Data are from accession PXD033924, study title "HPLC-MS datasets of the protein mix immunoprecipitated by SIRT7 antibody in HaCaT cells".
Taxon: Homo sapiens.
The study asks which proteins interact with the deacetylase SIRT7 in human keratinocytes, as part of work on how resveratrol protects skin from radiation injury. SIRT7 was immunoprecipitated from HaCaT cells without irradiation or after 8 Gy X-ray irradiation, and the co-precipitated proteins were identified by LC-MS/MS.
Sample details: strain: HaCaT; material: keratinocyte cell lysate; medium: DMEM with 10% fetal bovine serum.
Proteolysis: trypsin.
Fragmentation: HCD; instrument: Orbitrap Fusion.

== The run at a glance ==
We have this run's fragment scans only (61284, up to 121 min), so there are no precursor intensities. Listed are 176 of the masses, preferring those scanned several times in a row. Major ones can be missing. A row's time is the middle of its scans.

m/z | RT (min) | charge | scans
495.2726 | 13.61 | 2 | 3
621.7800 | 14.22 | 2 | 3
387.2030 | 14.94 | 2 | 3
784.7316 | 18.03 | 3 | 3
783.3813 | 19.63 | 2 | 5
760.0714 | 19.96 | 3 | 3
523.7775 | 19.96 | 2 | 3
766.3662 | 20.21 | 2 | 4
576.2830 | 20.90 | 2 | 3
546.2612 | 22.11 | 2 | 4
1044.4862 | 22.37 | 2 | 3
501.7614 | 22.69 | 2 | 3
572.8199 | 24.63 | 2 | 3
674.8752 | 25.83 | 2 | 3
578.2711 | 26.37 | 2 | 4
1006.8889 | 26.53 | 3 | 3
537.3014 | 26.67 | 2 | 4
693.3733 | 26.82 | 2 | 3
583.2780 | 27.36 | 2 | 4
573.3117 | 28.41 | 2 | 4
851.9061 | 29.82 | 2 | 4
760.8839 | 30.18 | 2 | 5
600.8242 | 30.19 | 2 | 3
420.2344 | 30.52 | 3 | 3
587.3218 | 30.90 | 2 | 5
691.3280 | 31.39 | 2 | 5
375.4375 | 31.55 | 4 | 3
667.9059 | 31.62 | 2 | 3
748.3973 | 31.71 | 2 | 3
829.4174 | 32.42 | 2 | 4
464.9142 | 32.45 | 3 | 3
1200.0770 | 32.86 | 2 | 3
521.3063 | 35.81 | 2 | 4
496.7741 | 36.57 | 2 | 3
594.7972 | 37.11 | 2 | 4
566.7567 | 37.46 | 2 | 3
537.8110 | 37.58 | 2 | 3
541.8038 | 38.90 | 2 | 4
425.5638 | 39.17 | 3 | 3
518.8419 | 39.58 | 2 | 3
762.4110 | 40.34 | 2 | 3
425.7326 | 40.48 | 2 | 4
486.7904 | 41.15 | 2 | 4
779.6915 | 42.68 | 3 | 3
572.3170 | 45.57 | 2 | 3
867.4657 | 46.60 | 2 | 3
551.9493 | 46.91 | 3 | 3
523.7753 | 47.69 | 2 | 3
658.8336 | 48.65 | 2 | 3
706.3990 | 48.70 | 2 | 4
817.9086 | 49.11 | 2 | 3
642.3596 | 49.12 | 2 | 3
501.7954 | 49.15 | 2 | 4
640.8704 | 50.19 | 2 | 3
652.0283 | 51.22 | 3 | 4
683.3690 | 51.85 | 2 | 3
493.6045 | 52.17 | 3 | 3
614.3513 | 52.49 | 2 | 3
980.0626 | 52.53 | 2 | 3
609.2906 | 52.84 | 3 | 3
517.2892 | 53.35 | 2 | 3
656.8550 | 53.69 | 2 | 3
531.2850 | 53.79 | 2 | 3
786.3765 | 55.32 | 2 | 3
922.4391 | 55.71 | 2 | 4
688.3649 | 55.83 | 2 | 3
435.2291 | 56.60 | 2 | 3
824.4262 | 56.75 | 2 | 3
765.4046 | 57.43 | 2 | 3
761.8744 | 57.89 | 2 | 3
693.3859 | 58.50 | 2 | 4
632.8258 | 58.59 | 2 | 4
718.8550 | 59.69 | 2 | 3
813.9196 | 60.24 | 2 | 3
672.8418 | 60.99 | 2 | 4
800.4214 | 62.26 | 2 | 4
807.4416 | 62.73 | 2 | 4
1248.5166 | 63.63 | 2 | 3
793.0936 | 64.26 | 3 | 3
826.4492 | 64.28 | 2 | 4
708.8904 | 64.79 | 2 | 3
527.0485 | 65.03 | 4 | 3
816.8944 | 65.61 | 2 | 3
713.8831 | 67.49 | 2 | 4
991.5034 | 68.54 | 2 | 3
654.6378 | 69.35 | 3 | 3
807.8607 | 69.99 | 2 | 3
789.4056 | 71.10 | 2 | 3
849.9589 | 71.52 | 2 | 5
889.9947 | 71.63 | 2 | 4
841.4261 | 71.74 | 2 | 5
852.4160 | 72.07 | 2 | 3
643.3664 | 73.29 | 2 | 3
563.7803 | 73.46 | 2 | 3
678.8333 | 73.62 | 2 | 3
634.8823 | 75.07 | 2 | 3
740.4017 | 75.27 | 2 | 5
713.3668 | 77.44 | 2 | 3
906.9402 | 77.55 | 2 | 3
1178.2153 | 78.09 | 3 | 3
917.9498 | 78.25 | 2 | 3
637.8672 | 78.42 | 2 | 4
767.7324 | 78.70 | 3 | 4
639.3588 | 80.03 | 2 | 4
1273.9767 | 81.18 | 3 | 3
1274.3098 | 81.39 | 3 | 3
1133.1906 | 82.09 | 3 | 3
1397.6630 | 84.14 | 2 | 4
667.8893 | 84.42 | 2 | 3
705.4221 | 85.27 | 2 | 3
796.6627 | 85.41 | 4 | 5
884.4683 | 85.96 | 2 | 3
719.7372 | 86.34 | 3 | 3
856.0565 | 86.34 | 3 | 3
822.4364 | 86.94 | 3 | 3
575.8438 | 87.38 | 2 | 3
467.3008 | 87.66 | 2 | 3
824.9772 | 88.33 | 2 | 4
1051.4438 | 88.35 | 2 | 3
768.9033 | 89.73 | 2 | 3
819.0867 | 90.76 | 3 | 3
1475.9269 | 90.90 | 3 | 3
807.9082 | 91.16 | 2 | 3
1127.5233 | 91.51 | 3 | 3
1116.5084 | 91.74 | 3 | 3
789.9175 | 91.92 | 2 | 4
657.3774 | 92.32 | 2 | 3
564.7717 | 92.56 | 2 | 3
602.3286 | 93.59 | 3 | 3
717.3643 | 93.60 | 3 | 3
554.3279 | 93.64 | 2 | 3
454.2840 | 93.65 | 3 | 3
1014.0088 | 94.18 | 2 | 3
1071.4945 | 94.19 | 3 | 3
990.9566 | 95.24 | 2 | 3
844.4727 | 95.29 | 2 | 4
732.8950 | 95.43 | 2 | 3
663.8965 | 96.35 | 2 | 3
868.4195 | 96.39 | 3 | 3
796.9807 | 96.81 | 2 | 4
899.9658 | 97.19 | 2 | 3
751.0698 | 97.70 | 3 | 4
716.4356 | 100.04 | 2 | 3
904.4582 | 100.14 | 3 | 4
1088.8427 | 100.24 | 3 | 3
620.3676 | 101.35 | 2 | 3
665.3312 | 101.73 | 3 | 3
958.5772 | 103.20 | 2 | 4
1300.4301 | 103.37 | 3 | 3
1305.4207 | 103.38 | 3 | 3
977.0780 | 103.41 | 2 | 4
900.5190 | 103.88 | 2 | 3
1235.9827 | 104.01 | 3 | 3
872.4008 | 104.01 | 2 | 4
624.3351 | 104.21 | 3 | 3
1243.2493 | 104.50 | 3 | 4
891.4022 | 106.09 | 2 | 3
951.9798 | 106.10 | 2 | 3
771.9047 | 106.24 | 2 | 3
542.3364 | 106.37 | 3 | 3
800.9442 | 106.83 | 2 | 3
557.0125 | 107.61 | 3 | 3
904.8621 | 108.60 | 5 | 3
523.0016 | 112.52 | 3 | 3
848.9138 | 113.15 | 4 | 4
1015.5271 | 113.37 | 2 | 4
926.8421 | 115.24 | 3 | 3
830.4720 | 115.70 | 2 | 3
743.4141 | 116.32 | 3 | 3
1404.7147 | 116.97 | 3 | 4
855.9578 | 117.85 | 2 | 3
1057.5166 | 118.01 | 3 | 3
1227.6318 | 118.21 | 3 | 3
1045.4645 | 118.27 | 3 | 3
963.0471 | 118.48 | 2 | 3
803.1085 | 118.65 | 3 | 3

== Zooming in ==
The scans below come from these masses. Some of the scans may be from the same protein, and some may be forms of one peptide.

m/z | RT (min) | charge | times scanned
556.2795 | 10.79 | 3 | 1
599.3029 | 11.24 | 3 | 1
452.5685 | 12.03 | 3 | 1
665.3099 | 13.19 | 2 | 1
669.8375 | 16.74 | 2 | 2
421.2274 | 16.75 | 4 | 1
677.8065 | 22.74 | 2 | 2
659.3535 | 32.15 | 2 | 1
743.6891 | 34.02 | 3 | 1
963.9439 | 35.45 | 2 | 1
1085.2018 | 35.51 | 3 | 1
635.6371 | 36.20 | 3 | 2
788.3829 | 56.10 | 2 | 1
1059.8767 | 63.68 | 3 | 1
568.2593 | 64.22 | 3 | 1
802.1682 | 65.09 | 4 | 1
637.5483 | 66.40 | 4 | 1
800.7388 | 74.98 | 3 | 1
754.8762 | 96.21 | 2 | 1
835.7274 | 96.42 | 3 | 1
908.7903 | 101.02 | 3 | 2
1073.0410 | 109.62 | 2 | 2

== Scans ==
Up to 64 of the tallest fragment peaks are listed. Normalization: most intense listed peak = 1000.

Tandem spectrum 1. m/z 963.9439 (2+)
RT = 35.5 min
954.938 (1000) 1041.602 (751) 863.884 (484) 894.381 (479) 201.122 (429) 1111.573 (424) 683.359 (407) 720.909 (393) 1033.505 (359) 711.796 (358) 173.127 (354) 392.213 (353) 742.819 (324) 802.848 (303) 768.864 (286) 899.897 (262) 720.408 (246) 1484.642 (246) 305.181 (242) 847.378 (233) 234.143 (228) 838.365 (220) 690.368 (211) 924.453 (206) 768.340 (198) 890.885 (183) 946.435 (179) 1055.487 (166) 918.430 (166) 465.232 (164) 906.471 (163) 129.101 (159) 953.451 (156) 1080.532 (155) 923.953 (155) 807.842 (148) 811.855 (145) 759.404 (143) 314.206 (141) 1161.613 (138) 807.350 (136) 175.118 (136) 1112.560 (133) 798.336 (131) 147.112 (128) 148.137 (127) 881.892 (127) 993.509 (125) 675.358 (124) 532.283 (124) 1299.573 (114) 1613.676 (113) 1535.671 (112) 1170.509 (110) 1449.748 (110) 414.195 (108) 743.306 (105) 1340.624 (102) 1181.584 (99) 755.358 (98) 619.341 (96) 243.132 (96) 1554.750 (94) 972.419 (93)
Peak identities: 954.938 parent-H2O++, 863.884 y15++, 894.381 b8+, 201.122 b2+, 1033.505 y9+, 711.796 b12++, 173.127 a2+, 392.213 y4+, 742.819 y13++, 802.848 b14-H2O++, 1484.642 y13+, 305.181 y3+, 847.378 b15++, 234.143 y2+, 838.365 b15-H2O++, 768.340 b13++, 890.885 b16++, 129.101 y1-H2O+, 811.855 b14++, 314.206 b3+, 807.350 y14++, 798.336 y14-H2O++, 147.112 y1+, 881.892 b16-H2O++, 1299.573 y11+, 1613.676 y14+, 1535.671 b13+, 1170.509 y10+, 619.341 y6+, 243.132 LE internal
Candidate: SLLEGQEDHYNNLSASK with a sodium ion in place of a proton (+21.982 Da) (unlocalised)
Chance of being right: 90%
From: Keratin, type I cytoskeletal 19 (KRT19, P08727) (or a close relative)

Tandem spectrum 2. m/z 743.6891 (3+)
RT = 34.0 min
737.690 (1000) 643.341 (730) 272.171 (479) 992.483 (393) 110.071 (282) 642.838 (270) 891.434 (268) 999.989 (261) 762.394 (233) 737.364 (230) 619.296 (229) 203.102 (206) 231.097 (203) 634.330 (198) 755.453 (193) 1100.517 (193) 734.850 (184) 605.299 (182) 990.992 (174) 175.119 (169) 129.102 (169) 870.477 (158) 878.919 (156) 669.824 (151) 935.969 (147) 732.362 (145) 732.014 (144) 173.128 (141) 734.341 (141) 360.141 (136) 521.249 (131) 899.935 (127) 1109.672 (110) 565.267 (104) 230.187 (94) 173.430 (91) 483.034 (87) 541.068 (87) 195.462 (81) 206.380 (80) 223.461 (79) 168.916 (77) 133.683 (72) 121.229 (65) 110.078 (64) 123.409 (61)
Peak identities: 737.690 parent-H2O+++, 992.483 y8+, 110.071 immonium H, 891.434 y7+, 999.989 y17++, 762.394 y6+, 619.296 b11++, 203.102 a2+, 231.097 b2+, 634.330 y5+, 1100.517 b10+, 734.850 y13-NH3++, 990.992 y17-H2O++, 175.119 y1+, 878.919 y15++, 669.824 b12++, 734.341 b13++, 360.141 b3+, 521.249 y4+, 565.267 y9++
Candidate: TEELN[Deamidated]REVAGHTEQLQMSR
Chance of being right: 90%
From: Keratin, type I cytoskeletal 19 (KRT19, P08727) (or a close relative)

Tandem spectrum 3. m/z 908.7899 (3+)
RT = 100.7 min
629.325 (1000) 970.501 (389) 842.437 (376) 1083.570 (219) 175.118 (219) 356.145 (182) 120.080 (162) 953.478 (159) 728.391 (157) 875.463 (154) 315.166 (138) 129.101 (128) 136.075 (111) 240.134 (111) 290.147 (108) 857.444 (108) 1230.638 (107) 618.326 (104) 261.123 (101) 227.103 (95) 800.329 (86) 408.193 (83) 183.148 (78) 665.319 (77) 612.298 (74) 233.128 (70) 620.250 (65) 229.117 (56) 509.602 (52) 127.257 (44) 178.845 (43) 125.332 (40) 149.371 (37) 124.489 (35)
Peak identities: 629.325 y5+, 970.501 y8+, 842.437 y7+, 1083.570 y9+, 175.118 y1+, 356.145 PEE internal, 120.080 immonium F, 953.478 y8-NH3+, 728.391 y6+, 875.463 b7+, 315.166 y5++, 136.075 immonium Y, 240.134 b2-H2O+, 290.147 y2+, 857.444 b7-H2O+, 1230.638 y10+, 618.326 PYFPI internal, 261.123 PY internal, 227.103 PE internal, 408.193 PYF internal, 665.319 b5+, 612.298 y5-NH3+, 233.128 PY-CO internal, 620.250 PEEYT internal
Candidate: EKPYFPIPEEYTFIQNVPLEDR
Chance of being right: 90%
From: Heterogeneous nuclear ribonucleoprotein U (HNRNPU, Q00839)

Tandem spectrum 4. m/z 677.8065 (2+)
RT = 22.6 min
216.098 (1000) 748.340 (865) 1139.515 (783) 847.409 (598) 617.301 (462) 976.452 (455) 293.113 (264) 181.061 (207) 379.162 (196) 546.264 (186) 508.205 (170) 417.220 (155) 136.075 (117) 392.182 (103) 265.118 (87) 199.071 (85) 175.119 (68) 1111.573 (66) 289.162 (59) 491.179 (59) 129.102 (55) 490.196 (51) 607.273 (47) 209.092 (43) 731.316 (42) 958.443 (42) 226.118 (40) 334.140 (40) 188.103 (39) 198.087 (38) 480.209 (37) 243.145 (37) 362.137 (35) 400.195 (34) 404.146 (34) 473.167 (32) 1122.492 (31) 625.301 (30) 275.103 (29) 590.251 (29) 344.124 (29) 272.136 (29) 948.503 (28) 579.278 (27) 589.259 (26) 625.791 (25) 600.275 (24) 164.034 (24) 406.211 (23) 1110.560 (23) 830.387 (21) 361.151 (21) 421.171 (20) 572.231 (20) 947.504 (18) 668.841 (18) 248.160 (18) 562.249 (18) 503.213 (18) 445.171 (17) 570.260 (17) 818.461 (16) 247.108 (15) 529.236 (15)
Peak identities: 216.098 b2+, 748.340 y6+, 1139.515 y9+, 847.409 y7+, 617.301 y5+, 976.452 y8+, 293.113 YE internal, 379.162 b3+, 546.264 y4+, 508.205 b4+, 417.220 y3+, 136.075 immonium Y, 392.182 YEV internal, 265.118 YE-CO internal, 199.071 b2-NH3+, 175.119 y1+, 289.162 y2+, 491.179 b4-NH3+, 490.196 b4-H2O+, 607.273 b5+, 731.316 y6-NH3+, 958.443 y8-H2O+, 188.103 a2+, 198.087 b2-H2O+, 480.209 a4+, 362.137 b3-NH3+, 400.195 y3-NH3+, 1122.492 y9-NH3+, 275.103 YE-H2O internal, 590.251 b5-NH3+, 272.136 y2-NH3+, 579.278 a5+, 589.259 b5-H2O+, 600.275 y5-NH3+, 830.387 y7-NH3+, 361.151 b3-H2O+, 421.171 QYE internal, 570.260 y9++, 529.236 y4-NH3+
Candidate: SQYEVMAEQNR
Chance of being right: 99%
From: Keratin, type I cytoskeletal 19 (KRT19, P08727) (or a close relative)

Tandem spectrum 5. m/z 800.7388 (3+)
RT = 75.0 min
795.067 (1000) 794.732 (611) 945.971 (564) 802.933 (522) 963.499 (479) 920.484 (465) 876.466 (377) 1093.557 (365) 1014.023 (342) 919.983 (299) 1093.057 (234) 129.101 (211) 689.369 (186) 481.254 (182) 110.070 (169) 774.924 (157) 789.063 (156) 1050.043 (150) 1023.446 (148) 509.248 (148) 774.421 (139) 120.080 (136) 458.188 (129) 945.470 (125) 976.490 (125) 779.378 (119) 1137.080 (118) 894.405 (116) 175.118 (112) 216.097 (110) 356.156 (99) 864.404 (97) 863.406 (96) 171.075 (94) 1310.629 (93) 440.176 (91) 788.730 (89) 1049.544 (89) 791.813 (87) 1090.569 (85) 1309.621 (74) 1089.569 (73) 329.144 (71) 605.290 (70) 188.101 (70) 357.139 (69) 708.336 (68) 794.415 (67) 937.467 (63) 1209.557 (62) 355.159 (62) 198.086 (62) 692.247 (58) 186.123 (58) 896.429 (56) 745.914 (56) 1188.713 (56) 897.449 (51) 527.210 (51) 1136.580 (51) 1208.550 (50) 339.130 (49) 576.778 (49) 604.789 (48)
Peak identities: 795.067 parent-NH3+++, 794.732 parent-H2O+++, 802.933 y17++, 963.499 y20++, 920.484 y19++ isotope, 876.466 y18++, 1093.557 y23++ isotope, 1014.023 y21++, 919.983 y19++, 1093.057 y23++, 689.369 y14++, 774.924 y16++ isotope, 1050.043 y22++ isotope, 774.421 y16++, 120.080 immonium F, 458.188 b5-NH3+, 1137.080 y24++ isotope, 175.118 y1+, 216.097 b2+, 356.156 b4-H2O+, 1049.544 y22++, 188.101 a2+, 357.139 b4-NH3+, 794.415 y17-NH3++, 198.086 b2-H2O+, 745.914 y15++, 1136.580 y24++
Candidate: QSSATSSFGGLGGGSVR[Methyl]FGPGVAFR
Chance of being right: 70%
Runners-up: another sequence or form (30%)
From: Keratin, type I cytoskeletal 19 (KRT19, P08727) (or a close relative), if the peptide is right

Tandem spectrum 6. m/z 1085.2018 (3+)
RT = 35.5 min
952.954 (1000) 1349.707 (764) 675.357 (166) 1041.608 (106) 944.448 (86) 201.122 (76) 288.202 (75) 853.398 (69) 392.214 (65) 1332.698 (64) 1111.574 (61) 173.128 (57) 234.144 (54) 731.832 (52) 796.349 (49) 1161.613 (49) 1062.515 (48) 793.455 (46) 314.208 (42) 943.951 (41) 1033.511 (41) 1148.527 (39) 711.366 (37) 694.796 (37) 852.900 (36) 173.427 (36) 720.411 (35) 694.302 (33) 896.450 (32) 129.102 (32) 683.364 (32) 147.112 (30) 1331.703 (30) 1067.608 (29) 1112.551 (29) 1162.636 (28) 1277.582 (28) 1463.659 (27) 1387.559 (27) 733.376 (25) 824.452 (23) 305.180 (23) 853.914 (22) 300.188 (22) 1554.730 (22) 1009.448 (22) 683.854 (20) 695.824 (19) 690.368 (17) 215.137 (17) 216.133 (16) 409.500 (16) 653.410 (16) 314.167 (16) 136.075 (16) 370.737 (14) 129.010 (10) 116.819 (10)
Peak identities: 952.954 y17++, 944.448 y17-NH3++, 201.122 SL internal, 853.398 y15++ isotope, 392.214 y4+, 173.128 SL-CO internal, 234.144 y2+, 731.832 y13++, 796.349 y14++, 314.208 SLL internal, 943.951 y17-H2O++, 1033.511 y9+, 1148.527 y10+, 694.796 y12-NH3++, 852.900 y15++, 694.302 y12-H2O++, 896.450 y8+, 129.102 y1-H2O+, 147.112 y1+, 1112.551 y19++, 1277.582 y11+, 733.376 y7+, 305.180 y3+, 216.133 y2-H2O+, 136.075 immonium Y
Candidate: SRLEQEIATYRSLLEGQEDHYNNLSASK as its M+2 isotope
Chance of being right: 90%
Runners-up: SRLEQ[Deamidated]EIATYRSLLEGQEDHYNNLSASK as its M+1 isotope (10%)
A deamidated peptide is hard to tell from a heavier isotope of the unmodified one.
From: Keratin, type I cytoskeletal 19 (KRT19, P08727) (or a close relative)

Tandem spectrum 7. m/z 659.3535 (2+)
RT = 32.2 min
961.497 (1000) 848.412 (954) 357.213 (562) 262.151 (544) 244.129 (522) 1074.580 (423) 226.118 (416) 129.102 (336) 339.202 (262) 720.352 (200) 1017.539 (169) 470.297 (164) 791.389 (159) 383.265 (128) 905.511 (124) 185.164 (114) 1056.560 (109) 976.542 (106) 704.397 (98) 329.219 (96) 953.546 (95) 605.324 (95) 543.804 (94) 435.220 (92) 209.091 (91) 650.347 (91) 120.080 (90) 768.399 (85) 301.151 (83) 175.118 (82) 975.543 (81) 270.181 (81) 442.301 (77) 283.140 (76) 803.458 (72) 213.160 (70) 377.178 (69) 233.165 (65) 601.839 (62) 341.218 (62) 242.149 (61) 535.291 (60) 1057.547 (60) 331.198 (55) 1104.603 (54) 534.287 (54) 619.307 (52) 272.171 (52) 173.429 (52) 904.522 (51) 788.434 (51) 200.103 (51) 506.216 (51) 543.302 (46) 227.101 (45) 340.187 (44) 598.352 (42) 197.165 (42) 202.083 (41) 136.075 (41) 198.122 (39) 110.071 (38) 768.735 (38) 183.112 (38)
Peak identities: 961.497 y9+, 848.412 y8+, 357.213 b3+, 262.151 y2+, 244.129 b2+, 1074.580 y10+, 226.118 b2-H2O+, 339.202 b3-H2O+, 720.352 y6+, 470.297 b4+, 791.389 y7+, 1056.560 b10+, 329.219 a3+, 650.347 parent-H2O++, 175.118 y1+, 442.301 a4+, 377.178 y3+, 601.839 y11++, 242.149 LGA internal, 1057.547 y10-NH3+, 619.307 y5+, 506.216 y4+, 227.101 b2-NH3+, 340.187 b3-NH3+, 598.352 b6+
Candidate: DKILGATIEN[Deamidated]SR
Chance of being right: 99%
From: Keratin, type I cytoskeletal 19 (KRT19, P08727) (or a close relative)

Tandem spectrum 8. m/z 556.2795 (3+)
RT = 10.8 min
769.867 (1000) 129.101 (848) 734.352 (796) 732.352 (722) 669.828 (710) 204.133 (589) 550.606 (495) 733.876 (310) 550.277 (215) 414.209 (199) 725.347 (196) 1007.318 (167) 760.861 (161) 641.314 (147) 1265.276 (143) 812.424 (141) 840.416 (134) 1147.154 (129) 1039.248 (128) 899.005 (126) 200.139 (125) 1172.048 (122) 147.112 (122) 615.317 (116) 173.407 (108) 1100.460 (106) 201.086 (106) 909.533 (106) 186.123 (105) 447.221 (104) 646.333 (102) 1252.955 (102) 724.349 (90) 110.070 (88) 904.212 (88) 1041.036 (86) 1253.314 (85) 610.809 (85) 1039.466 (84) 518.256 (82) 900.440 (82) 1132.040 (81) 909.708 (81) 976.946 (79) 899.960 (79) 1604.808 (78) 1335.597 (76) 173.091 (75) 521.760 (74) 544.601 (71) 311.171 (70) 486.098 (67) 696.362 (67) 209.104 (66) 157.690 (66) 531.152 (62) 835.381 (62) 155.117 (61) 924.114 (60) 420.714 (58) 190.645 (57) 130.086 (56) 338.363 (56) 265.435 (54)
Peak identities: 769.867 y19++, 129.101 y1-H2O+, 734.352 y18++, 732.352 b18++, 669.828 y17++, 204.133 y2+, 550.606 parent-NH3+++, 550.277 parent-H2O+++, 414.209 b10++, 725.347 y9-H2O+, 760.861 b19++, 641.314 y16++, 840.416 y10+, 200.139 b2+, 147.112 y1+, 615.317 y7+, 201.086 AE internal, 186.123 y2-H2O+, 447.221 y5+, 646.333 b16++, 610.809 b15++, 518.256 y6+, 173.091 AE-CO internal, 311.171 b3-H2O+, 420.714 y10++, 130.086 y1-NH3+
Candidate: KAEGGGGGGRPGAPAAGDGK
Chance of being right: 99%
From: Heterogeneous nuclear ribonucleoprotein U (HNRNPU, Q00839)

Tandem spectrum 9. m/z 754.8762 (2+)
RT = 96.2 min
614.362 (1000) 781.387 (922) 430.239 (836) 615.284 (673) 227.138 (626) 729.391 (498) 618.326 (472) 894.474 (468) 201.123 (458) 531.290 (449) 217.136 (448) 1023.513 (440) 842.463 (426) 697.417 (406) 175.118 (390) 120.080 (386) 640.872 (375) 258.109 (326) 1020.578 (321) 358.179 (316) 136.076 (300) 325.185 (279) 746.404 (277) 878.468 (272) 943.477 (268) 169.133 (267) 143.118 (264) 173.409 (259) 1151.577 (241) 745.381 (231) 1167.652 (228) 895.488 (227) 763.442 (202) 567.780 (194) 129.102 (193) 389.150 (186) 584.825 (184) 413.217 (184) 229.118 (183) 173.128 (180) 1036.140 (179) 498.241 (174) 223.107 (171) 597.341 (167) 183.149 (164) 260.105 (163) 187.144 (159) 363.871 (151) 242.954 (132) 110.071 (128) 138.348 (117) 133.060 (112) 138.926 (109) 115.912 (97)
Peak identities: 781.387 y7+, 430.239 y4+, 615.284 b5+, 227.138 b2+, 618.326 y6+, 894.474 y8+, 531.290 y5+, 1023.513 y9+, 175.118 y1+, 358.179 b3+, 136.076 immonium Y, 1151.577 y10+, 567.780 y10-NH3++, 389.150 MQE internal, 413.217 y4-NH3+
Candidate: [Acetyl]-ALMQELYSTPASR
Chance of being right: 99%
From: 2'-5'-oligoadenylate synthase-like protein (OASL, Q15646)

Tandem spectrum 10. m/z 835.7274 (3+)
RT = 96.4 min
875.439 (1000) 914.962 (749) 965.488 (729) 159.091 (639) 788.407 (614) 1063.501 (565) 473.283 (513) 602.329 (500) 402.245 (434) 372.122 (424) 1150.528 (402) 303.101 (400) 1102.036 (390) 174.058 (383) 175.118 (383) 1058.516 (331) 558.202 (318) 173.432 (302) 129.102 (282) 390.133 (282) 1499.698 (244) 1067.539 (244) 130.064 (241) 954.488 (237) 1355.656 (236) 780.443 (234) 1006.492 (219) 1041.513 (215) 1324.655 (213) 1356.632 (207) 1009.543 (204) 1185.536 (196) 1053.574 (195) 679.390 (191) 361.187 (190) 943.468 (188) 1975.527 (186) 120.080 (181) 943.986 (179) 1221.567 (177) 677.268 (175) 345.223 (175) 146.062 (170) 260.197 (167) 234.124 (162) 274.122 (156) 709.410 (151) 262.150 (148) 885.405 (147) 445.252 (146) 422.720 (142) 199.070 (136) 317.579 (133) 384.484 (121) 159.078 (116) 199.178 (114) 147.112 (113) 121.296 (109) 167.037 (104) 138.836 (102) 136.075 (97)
Peak identities: 875.439 y8+, 914.962 y18++, 965.488 y19++, 159.091 immonium W, 788.407 y7+, 1063.501 y10+, 473.283 y5+, 602.329 y6+, 402.245 y4+, 372.122 b3-H2O+, 1150.528 y11+, 303.101 b2+, 1102.036 y21++, 174.058 b1+, 175.118 y1+, 1058.516 y20++, 558.202 b4-H2O+, 390.133 b3+, 1499.698 b14+, 1355.656 b12+, 1006.492 y9+, 1185.536 b10+, 1221.567 y12+, 677.268 b5+, 345.223 y3+, 146.062 a1+, 159.078 SA internal
Candidate: [Acetyl]-MESWTPRPSAVASGMSWEAGGIR
Chance of being right: 99%
From: Isoform PKP3b of Plakophilin-3 (PKP3, Q9Y446-2)

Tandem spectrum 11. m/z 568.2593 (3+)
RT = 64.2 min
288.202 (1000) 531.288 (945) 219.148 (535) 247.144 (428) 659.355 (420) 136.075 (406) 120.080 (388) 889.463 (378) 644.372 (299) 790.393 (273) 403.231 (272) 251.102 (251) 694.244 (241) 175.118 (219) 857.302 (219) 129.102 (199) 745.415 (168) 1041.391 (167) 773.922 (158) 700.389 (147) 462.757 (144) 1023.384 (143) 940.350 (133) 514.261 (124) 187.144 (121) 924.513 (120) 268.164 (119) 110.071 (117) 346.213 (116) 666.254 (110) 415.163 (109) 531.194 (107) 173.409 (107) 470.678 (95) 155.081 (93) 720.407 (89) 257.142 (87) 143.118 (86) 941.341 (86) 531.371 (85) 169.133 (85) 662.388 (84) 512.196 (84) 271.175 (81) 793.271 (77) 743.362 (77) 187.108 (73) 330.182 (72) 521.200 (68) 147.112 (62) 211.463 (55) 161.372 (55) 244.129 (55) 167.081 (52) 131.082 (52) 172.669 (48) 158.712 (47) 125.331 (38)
Peak identities: 288.202 y2+, 531.288 y4+, 136.075 immonium Y, 644.372 y5+, 403.231 y3+, 251.102 a2+, 694.244 b5+, 175.118 y1+, 857.302 b6+, 745.415 y6+, 1041.391 b8-H2O+, 940.350 b7-H2O+, 514.261 y4-NH3+, 110.071 immonium H, 666.254 a5+, 470.678 b7-H2O++, 257.142 y4-H2O++, 271.175 y2-NH3+, 521.200 b8-H2O++
Candidate: DYS[Formyl]HYYTTIQDLR
Chance of being right: 75%
Runners-up: [Formyl]-DYSHYYTTIQDLR (10%); another sequence or form (15%)
The site of the modification is ambiguous.
From: Keratin, type I cytoskeletal 19 (KRT19, P08727) (or a close relative), if the peptide is right

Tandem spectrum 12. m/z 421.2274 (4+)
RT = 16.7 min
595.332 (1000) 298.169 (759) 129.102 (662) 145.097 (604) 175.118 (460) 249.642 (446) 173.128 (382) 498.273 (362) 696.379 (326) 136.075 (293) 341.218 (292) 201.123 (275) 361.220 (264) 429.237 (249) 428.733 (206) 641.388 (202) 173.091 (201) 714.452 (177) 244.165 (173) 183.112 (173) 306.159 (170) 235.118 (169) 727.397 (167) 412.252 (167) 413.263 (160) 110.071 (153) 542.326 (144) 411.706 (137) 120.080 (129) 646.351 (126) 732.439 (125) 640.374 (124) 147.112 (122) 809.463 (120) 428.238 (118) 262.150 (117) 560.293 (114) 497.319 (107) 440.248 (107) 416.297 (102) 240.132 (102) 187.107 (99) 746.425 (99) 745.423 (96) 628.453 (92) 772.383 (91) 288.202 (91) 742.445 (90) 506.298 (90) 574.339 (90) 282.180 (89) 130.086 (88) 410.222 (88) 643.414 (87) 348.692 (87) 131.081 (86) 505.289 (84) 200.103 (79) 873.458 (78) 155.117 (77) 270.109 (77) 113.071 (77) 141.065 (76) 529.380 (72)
Peak identities: 595.332 y5+, 298.169 y5++, 145.097 a2+, 175.118 y1+, 249.642 y4++, 173.128 SL-CO internal, 498.273 y4+, 696.379 y6+, 201.123 SL internal, 361.220 y3+, 173.091 b2+, 183.112 SL-H2O internal, 235.118 PH internal, 110.071 immonium H, 809.463 y7+, 262.150 y2+, 187.107 VS internal, 348.692 y6++, 505.289 y9++, 200.103 AQ internal
Candidate: TAQEKDSLITPHVSR
Chance of being right: 99%
From: E3 SUMO-protein ligase RanBP2 (RANBP2, P49792) (or a close relative)

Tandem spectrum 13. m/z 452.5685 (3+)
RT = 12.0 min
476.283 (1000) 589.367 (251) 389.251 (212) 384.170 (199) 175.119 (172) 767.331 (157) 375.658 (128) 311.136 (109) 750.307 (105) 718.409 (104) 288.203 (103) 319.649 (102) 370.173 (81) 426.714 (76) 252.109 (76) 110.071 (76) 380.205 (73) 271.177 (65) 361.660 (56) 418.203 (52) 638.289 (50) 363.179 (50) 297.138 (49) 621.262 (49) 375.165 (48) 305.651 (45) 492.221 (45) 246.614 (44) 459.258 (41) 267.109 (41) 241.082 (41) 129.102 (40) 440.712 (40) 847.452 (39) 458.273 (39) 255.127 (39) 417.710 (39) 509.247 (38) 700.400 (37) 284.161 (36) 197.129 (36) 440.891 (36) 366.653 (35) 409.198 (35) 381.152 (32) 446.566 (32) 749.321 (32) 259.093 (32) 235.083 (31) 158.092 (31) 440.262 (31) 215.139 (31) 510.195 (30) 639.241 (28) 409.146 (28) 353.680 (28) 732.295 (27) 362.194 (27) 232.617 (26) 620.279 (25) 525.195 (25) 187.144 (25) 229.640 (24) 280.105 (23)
Peak identities: 476.283 y4+, 589.367 y5+, 389.251 y3+, 384.170 b6++, 175.119 y1+, 767.331 b6+, 375.658 b6-NH3++, 311.136 b5-NH3++, 750.307 b6-NH3+, 718.409 y6+, 288.203 y2+, 319.649 b5++, 252.109 NH internal, 110.071 immonium H, 380.205 b3+, 271.177 y2-NH3+, 638.289 b5+, 363.179 b3-NH3+, 621.262 b5-NH3+, 375.165 b6-H2O++, 492.221 b4-NH3+, 246.614 b4-NH3++, 459.258 y4-NH3+, 267.109 HE internal, 241.082 EE-H2O internal, 440.712 b7++, 847.452 y7+, 458.273 y4-H2O+, 255.127 b4++, 509.247 b4+, 700.400 y6-H2O+, 197.129 TL-H2O internal, 381.152 NHE internal, 446.566 parent-H2O+++, 749.321 b6-H2O+, 259.093 EE internal, 158.092 y1-NH3+, 215.139 TL internal, 510.195 NHEE internal, 362.194 b3-H2O+, 620.279 b5-H2O+, 525.195 HEEE internal, 187.144 TL-CO internal, 229.640 y4-H2O++
Candidate: KNHEEEISTLR
Chance of being right: 99%
From: Keratin, type I cytoskeletal 19 (KRT19, P08727) (or a close relative)

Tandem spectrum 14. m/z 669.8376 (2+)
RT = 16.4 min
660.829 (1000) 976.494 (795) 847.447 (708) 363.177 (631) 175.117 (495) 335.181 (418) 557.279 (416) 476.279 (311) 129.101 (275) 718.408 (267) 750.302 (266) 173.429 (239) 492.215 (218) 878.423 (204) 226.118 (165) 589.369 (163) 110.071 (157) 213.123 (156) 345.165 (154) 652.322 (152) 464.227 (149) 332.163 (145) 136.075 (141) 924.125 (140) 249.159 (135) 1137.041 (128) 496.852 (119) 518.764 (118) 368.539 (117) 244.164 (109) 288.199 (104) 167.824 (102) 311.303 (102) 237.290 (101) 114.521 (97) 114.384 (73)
Relative to scan 13, the neutral mass is about 17.02 Da lighter. Shared peaks include that scan's y1+, y2+, y4+, y5+, y6+ and y7+. Shifted by that mass: that scan's b3+ to 363.177, b4+ to 492.215, b6+ to 750.302.
Peak identities: 660.829 parent-H2O++, 976.494 y8+, 847.447 y7+, 363.177 b3+, 175.117 y1+, 335.181 a3+, 557.279 y9++, 476.279 y4+, 718.408 y6+, 750.302 b6+, 492.215 b4+, 226.118 b2+, 589.369 y5+, 110.071 immonium H, 345.165 b3-H2O+, 464.227 a4+, 288.199 y2+
Candidate: KN[Ammonia-loss]HEEEISTLR
Chance of being right: 65%
Runners-up: another sequence or form (35%)
From: Keratin, type I cytoskeletal 19 (KRT19, P08727) (or a close relative), if the peptide is right

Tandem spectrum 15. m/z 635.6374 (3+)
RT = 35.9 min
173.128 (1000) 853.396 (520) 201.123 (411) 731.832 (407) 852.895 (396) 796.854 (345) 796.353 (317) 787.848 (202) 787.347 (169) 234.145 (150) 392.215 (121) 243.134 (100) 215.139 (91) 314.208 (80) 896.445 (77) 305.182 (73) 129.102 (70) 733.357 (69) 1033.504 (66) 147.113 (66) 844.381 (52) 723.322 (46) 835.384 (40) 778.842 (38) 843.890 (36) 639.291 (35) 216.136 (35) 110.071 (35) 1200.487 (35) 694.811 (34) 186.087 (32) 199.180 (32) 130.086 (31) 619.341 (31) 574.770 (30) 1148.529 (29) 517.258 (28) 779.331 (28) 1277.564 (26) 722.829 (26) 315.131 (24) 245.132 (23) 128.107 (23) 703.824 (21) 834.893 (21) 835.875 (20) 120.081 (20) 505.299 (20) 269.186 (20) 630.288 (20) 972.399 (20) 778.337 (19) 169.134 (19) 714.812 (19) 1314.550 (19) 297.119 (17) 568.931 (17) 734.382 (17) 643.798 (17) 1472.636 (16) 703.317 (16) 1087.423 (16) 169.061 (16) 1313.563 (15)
Relative to scan 1, the neutral mass is about 21.98 Da lighter. Recurring here: that scan's b2+, b3+, y1+, y2+, y3+, y4+, y6+ and y9+. Moved by the same mass, divided by the ion's charge: that scan's y10+ to 1148.529, y11+ to 1277.564, y13++ to 731.832, y14++ to 796.353, y15++ to 852.895.
Peak identities: 173.128 a2+, 853.396 y15++ isotope, 201.123 b2+, 731.832 y13++, 852.895 y15++, 796.854 y14++ isotope, 796.353 y14++, 787.848 y14-NH3++, 787.347 y14-H2O++, 234.145 y2+, 392.215 y4+, 243.134 LE internal, 215.139 LE-CO internal, 314.208 b3+, 896.445 y8+, 305.182 y3+, 129.102 y1-H2O+, 1033.504 y9+, 147.113 y1+, 844.381 y15-NH3++, 723.322 y13-NH3++, 843.890 y15-H2O++, 639.291 y11++, 216.136 y2-H2O+, 110.071 immonium H, 694.811 y12-NH3++, 186.087 GQ internal, 130.086 y1-NH3+, 619.341 y6+, 574.770 y10++, 1148.529 y10+, 517.258 y9++, 1277.564 y11+, 722.829 y13-H2O++, 315.131 EGQ internal, 703.824 y12++ isotope, 505.299 y5+, 630.288 y11-H2O++, 297.119 EGQ-H2O internal, 568.931 y15+++, 703.317 y12++
Candidate: SLLEGQEDHYNNLSASK
Chance of being right: 99%
From: Keratin, type I cytoskeletal 19 (KRT19, P08727) (or a close relative)

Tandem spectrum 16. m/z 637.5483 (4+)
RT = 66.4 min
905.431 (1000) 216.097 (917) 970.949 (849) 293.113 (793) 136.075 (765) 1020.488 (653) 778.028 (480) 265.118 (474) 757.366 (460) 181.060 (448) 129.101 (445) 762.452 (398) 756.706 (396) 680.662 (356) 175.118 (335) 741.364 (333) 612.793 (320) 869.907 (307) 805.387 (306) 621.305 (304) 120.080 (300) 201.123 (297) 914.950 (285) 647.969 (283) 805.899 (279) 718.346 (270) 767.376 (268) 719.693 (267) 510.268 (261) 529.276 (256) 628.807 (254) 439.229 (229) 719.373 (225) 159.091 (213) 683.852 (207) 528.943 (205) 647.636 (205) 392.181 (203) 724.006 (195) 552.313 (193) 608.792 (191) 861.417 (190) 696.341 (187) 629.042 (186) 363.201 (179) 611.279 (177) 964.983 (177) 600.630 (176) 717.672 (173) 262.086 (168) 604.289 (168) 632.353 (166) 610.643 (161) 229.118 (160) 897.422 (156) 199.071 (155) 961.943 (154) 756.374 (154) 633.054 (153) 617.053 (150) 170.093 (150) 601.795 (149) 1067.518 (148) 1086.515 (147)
Peak identities: 905.431 y15++, 216.097 b2+, 970.949 y16++, 293.113 YE internal, 136.075 immonium Y, 1020.488 y17++, 778.028 y19+++, 265.118 YE-CO internal, 680.662 y17+++, 175.118 y1+, 741.364 y12++, 869.907 y14++, 805.387 y13++, 120.080 immonium F, 201.123 EV-CO internal, 647.969 y16+++ isotope, 767.376 y6+, 510.268 y4+, 159.091 immonium W, 683.852 y11++, 647.636 y16+++, 392.181 YEV internal, 696.341 y5+, 363.201 y3+, 229.118 EV internal, 199.071 b2-NH3+, 961.943 y16-H2O++, 633.054 parent-H2O++++
Candidate: SQYEVMAEQN[Deamidated]RKDAEAWFTSR
Chance of being right: 90%
From: Keratin, type I cytoskeletal 19 (KRT19, P08727) (or a close relative)

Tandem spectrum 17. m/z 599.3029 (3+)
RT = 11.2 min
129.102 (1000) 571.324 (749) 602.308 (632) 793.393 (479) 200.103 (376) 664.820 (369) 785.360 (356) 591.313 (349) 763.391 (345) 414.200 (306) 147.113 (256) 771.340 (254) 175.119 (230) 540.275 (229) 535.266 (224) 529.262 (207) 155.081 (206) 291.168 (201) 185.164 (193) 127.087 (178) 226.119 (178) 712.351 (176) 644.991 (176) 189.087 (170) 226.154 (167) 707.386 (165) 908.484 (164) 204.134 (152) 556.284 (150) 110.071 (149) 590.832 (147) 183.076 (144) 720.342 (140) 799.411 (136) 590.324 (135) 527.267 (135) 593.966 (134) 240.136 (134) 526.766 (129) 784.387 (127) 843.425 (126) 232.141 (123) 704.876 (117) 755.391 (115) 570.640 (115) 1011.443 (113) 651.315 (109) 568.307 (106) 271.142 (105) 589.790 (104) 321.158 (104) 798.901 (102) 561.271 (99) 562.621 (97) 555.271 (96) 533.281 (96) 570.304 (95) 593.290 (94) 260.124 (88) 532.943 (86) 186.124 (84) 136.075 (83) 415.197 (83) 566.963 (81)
Peak identities: none
Candidate: unknown

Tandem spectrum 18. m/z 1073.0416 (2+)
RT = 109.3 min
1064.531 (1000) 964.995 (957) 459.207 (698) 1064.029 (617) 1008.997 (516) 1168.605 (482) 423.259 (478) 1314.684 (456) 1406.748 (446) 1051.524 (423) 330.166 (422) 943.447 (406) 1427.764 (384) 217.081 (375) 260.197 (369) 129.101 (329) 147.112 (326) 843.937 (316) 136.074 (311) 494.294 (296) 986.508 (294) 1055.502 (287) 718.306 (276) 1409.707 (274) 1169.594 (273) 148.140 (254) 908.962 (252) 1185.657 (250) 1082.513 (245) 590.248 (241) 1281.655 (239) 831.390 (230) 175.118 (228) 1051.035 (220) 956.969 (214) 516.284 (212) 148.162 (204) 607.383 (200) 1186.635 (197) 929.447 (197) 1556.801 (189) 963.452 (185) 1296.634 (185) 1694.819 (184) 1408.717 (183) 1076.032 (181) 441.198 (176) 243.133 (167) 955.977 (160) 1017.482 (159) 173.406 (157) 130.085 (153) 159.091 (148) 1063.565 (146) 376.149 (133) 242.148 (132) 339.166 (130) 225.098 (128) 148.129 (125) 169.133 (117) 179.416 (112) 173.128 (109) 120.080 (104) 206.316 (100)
Peak identities: 1064.531 parent-NH3++, 964.995 y16++, 459.207 b4+, 1064.029 parent-H2O++, 1168.605 y10-NH3+, 423.259 y3+, 1314.684 y11+, 330.166 b3+, 943.447 b16++, 1427.764 y12+, 217.081 b2+, 260.197 y2+, 129.101 y1-H2O+, 147.112 y1+, 843.937 y14++, 136.074 immonium Y, 494.294 y4+, 718.306 b6+, 1185.657 y10+, 590.248 b5+, 831.390 b7+, 607.383 y5+, 441.198 b4-H2O+, 243.133 LE internal, 130.085 y1-NH3+, 242.148 QI internal
Candidate: TDLEMQIEGLKEELAYLK, carrying a sodium ion in place of a proton (+21.982 Da) at an undetermined site
Chance of being right: 90%
From: Keratin, type I cytoskeletal 19 (KRT19, P08727) (or a close relative)

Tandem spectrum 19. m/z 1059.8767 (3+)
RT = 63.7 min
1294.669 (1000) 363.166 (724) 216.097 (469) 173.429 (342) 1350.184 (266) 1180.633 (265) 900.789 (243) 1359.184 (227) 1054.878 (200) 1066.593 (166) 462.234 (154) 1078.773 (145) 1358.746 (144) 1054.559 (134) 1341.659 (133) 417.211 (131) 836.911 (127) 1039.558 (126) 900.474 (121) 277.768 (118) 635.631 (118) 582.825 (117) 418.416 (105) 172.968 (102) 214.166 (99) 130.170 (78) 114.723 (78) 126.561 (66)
Peak identities: 1294.669 y24++, 363.166 b3+, 216.097 b2+, 1350.184 y25-NH3++, 462.234 b4+
Candidate: TNFVQPMPGEGLRPSLPTQAHTTQPTPFK
Chance of being right: 60%
Runners-up: another sequence or form (40%)
From: E3 SUMO-protein ligase RanBP2 (RANBP2, P49792), if the peptide is right

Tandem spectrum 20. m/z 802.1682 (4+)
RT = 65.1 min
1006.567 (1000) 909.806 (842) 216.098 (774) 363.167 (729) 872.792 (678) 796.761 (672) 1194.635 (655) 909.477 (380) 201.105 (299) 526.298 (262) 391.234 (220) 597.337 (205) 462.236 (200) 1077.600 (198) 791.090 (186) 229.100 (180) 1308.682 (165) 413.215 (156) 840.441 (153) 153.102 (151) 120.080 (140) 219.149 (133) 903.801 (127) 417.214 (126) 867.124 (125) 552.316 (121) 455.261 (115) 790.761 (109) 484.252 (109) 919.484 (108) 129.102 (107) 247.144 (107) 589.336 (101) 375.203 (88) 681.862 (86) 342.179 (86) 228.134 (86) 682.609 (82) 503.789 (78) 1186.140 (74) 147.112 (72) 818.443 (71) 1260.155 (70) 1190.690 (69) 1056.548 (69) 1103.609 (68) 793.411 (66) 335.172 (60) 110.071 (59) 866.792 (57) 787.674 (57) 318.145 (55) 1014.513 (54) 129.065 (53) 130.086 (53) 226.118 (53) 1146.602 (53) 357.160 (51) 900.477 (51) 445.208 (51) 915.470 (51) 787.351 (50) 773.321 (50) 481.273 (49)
Peak identities: 216.098 b2+, 363.167 b3+, 872.792 y24+++, 796.761 y22+++, 1194.635 y22++, 201.105 PM-CO internal, 391.234 y3+, 462.236 b4+, 229.100 PM internal, 1308.682 y24++, 840.441 y23+++, 120.080 immonium F, 219.149 FV-CO internal, 919.484 y8+, 129.102 y1-H2O+, 247.144 FV internal, 589.336 y5+, 375.203 FVQ internal, 228.134 VQ internal, 147.112 y1+, 818.443 y7+, 1260.155 y23++, 1056.548 y9+, 335.172 a3+, 110.071 immonium H, 130.086 y1-NH3+, 226.118 QP internal, 357.160 QPM internal, 445.208 b4-NH3+, 915.470 y25+++
Candidate: TNFVQPMPGEGLR[Dimethyl]PSLPTQAHTTQPTPFK
Chance of being right: 30%
Runners-up: another sequence or form (70%)
From: E3 SUMO-protein ligase RanBP2 (RANBP2, P49792), if the peptide is right

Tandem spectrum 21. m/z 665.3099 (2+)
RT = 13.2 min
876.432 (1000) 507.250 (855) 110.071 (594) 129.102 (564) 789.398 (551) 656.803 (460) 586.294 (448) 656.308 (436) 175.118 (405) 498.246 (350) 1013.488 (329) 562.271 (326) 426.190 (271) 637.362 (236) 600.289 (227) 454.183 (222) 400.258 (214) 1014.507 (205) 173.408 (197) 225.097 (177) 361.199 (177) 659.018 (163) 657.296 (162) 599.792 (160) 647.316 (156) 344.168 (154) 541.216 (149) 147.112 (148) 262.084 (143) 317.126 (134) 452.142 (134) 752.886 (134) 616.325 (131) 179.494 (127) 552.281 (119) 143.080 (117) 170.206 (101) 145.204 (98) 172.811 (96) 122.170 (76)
Peak identities: 876.432 y7+, 507.250 y8++, 110.071 immonium H, 789.398 y6+, 656.803 parent-NH3++, 656.308 parent-H2O++, 175.118 y1+, 498.246 y8-H2O++, 1013.488 y8+, 562.271 y9-H2O++, 426.190 a4+, 600.289 y10++ isotope, 454.183 b4+, 225.097 HS internal, 361.199 y2+, 599.792 y10++, 344.168 y2-NH3+, 541.216 b5+, 317.126 b3+
Candidate: MGQHSSNVQWR
Chance of being right: 99%
From: E3 SUMO-protein ligase RanBP2 (RANBP2, P49792)

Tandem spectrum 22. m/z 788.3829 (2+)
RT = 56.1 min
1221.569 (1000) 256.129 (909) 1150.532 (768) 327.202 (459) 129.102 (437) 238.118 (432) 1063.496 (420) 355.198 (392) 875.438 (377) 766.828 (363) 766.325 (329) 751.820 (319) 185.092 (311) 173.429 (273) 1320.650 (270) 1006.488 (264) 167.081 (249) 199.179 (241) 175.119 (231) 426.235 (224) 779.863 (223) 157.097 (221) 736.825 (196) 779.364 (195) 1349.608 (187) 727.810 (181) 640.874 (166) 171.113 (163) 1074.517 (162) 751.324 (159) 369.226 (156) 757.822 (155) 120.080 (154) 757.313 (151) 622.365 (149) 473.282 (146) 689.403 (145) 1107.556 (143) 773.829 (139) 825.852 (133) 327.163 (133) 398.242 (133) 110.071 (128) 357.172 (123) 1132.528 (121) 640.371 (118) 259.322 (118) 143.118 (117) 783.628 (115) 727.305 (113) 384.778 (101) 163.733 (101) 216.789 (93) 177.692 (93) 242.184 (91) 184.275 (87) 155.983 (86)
Relative to scan 10, this peptide measures about 929.41 Da lighter. Shared peaks include scan 10's y1+, y5+, y8+, y9+, y10+, y11+ and y12+. Shifted by that mass: that scan's b10+ to 256.129 (b3+ here).
Peak identities: 1221.569 y12+, 256.129 b3+, 1150.532 y11+, 327.202 a4+, 238.118 b3-H2O+, 1063.496 y10+, 355.198 b4+, 875.438 y8+, 185.092 b2+, 1320.650 y13+, 1006.488 y9+, 167.081 b2-H2O+, 175.119 y1+, 426.235 b5+, 779.863 parent-NH3++, 157.097 a2+, 171.113 AV internal, 473.282 y5+, 398.242 a5+, 1132.528 y11-H2O+, 143.118 AV-CO internal
Candidate: PSAVASGMSWEAGGIR
Chance of being right: 99%
From: Isoform PKP3b of Plakophilin-3 (PKP3, Q9Y446-2)

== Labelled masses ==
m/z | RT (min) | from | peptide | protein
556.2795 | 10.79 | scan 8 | KAEGGGGGGRPGAPAAGDGK | HNRNPU
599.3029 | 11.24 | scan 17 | no label | -
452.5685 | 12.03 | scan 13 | KNHEEEISTLR | KRT19 (or a close relative)
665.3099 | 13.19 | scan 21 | MGQHSSNVQWR | RANBP2
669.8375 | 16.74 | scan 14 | KN[Ammonia-loss]HEEEISTLR (uncertain) | KRT19 (or a close relative), if the peptide is right
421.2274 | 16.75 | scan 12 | TAQEKDSLITPHVSR | RANBP2 (or a close relative)
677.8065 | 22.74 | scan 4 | SQYEVMAEQNR | KRT19 (or a close relative)
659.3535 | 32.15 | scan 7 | DKILGATIEN[Deamidated]SR | KRT19 (or a close relative)
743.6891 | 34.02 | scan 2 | TEELN[Deamidated]REVAGHTEQLQMSR | KRT19 (or a close relative)
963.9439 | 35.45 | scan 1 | SLLEGQEDHYNNLSASK, carrying a sodium ion in place of a proton (+21.982 Da) at an undetermined site | KRT19 (or a close relative)
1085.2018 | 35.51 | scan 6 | SRLEQEIATYRSLLEGQEDHYNNLSASK as its M+2 isotope | KRT19 (or a close relative)
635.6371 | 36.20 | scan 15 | SLLEGQEDHYNNLSASK | KRT19 (or a close relative)
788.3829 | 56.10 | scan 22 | PSAVASGMSWEAGGIR | PKP3
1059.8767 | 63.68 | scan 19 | TNFVQPMPGEGLRPSLPTQAHTTQPTPFK (uncertain) | RANBP2, if the peptide is right
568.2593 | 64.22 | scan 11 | DYS[Formyl]HYYTTIQDLR (uncertain) | KRT19 (or a close relative), if the peptide is right
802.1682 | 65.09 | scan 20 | TNFVQPMPGEGLR[Dimethyl]PSLPTQAHTTQPTPFK (only a guess) | RANBP2, if the peptide is right
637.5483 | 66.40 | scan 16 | SQYEVMAEQN[Deamidated]RKDAEAWFTSR | KRT19 (or a close relative)
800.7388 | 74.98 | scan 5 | QSSATSSFGGLGGGSVR[Methyl]FGPGVAFR (uncertain) | KRT19 (or a close relative), if the peptide is right
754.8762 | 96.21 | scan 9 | [Acetyl]-ALMQELYSTPASR | OASL
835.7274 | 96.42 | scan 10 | [Acetyl]-MESWTPRPSAVASGMSWEAGGIR | PKP3
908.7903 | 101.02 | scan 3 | EKPYFPIPEEYTFIQNVPLEDR | HNRNPU
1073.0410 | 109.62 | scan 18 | TDLEMQIEGLKEELAYLK with a sodium ion in place of a proton (+21.982 Da) (unlocalised) | KRT19 (or a close relative)

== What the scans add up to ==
- Scans 1, 2, 4, 6, 7, 13, 15, 16 and 18: 8 peptides of Keratin, type I cytoskeletal 19 (KRT19, P08727). These scans cover residues 139-150, 198-226, 254-293 and 371-398 of its 400 residues. Scans 5, 11 and 14 may belong here too.
- Scans 3 and 8: 2 peptides of Heterogeneous nuclear ribonucleoprotein U (HNRNPU, Q00839). These scans cover residues 215-234 and 463-484 of its 825 residues.
- Scans 10 and 22: 2 peptides of Isoform PKP3b of Plakophilin-3 (PKP3, Q9Y446-2). These scans cover residues 1-23 of its 812 residues.
- Scans 12 and 21: 2 peptides of E3 SUMO-protein ligase RanBP2 (RANBP2, P49792). These scans cover residues 300-310 and 2441-2455 of its 3224 residues. 1 of the peptides could also come from a close relative. Scans 19 and 20 may belong here too.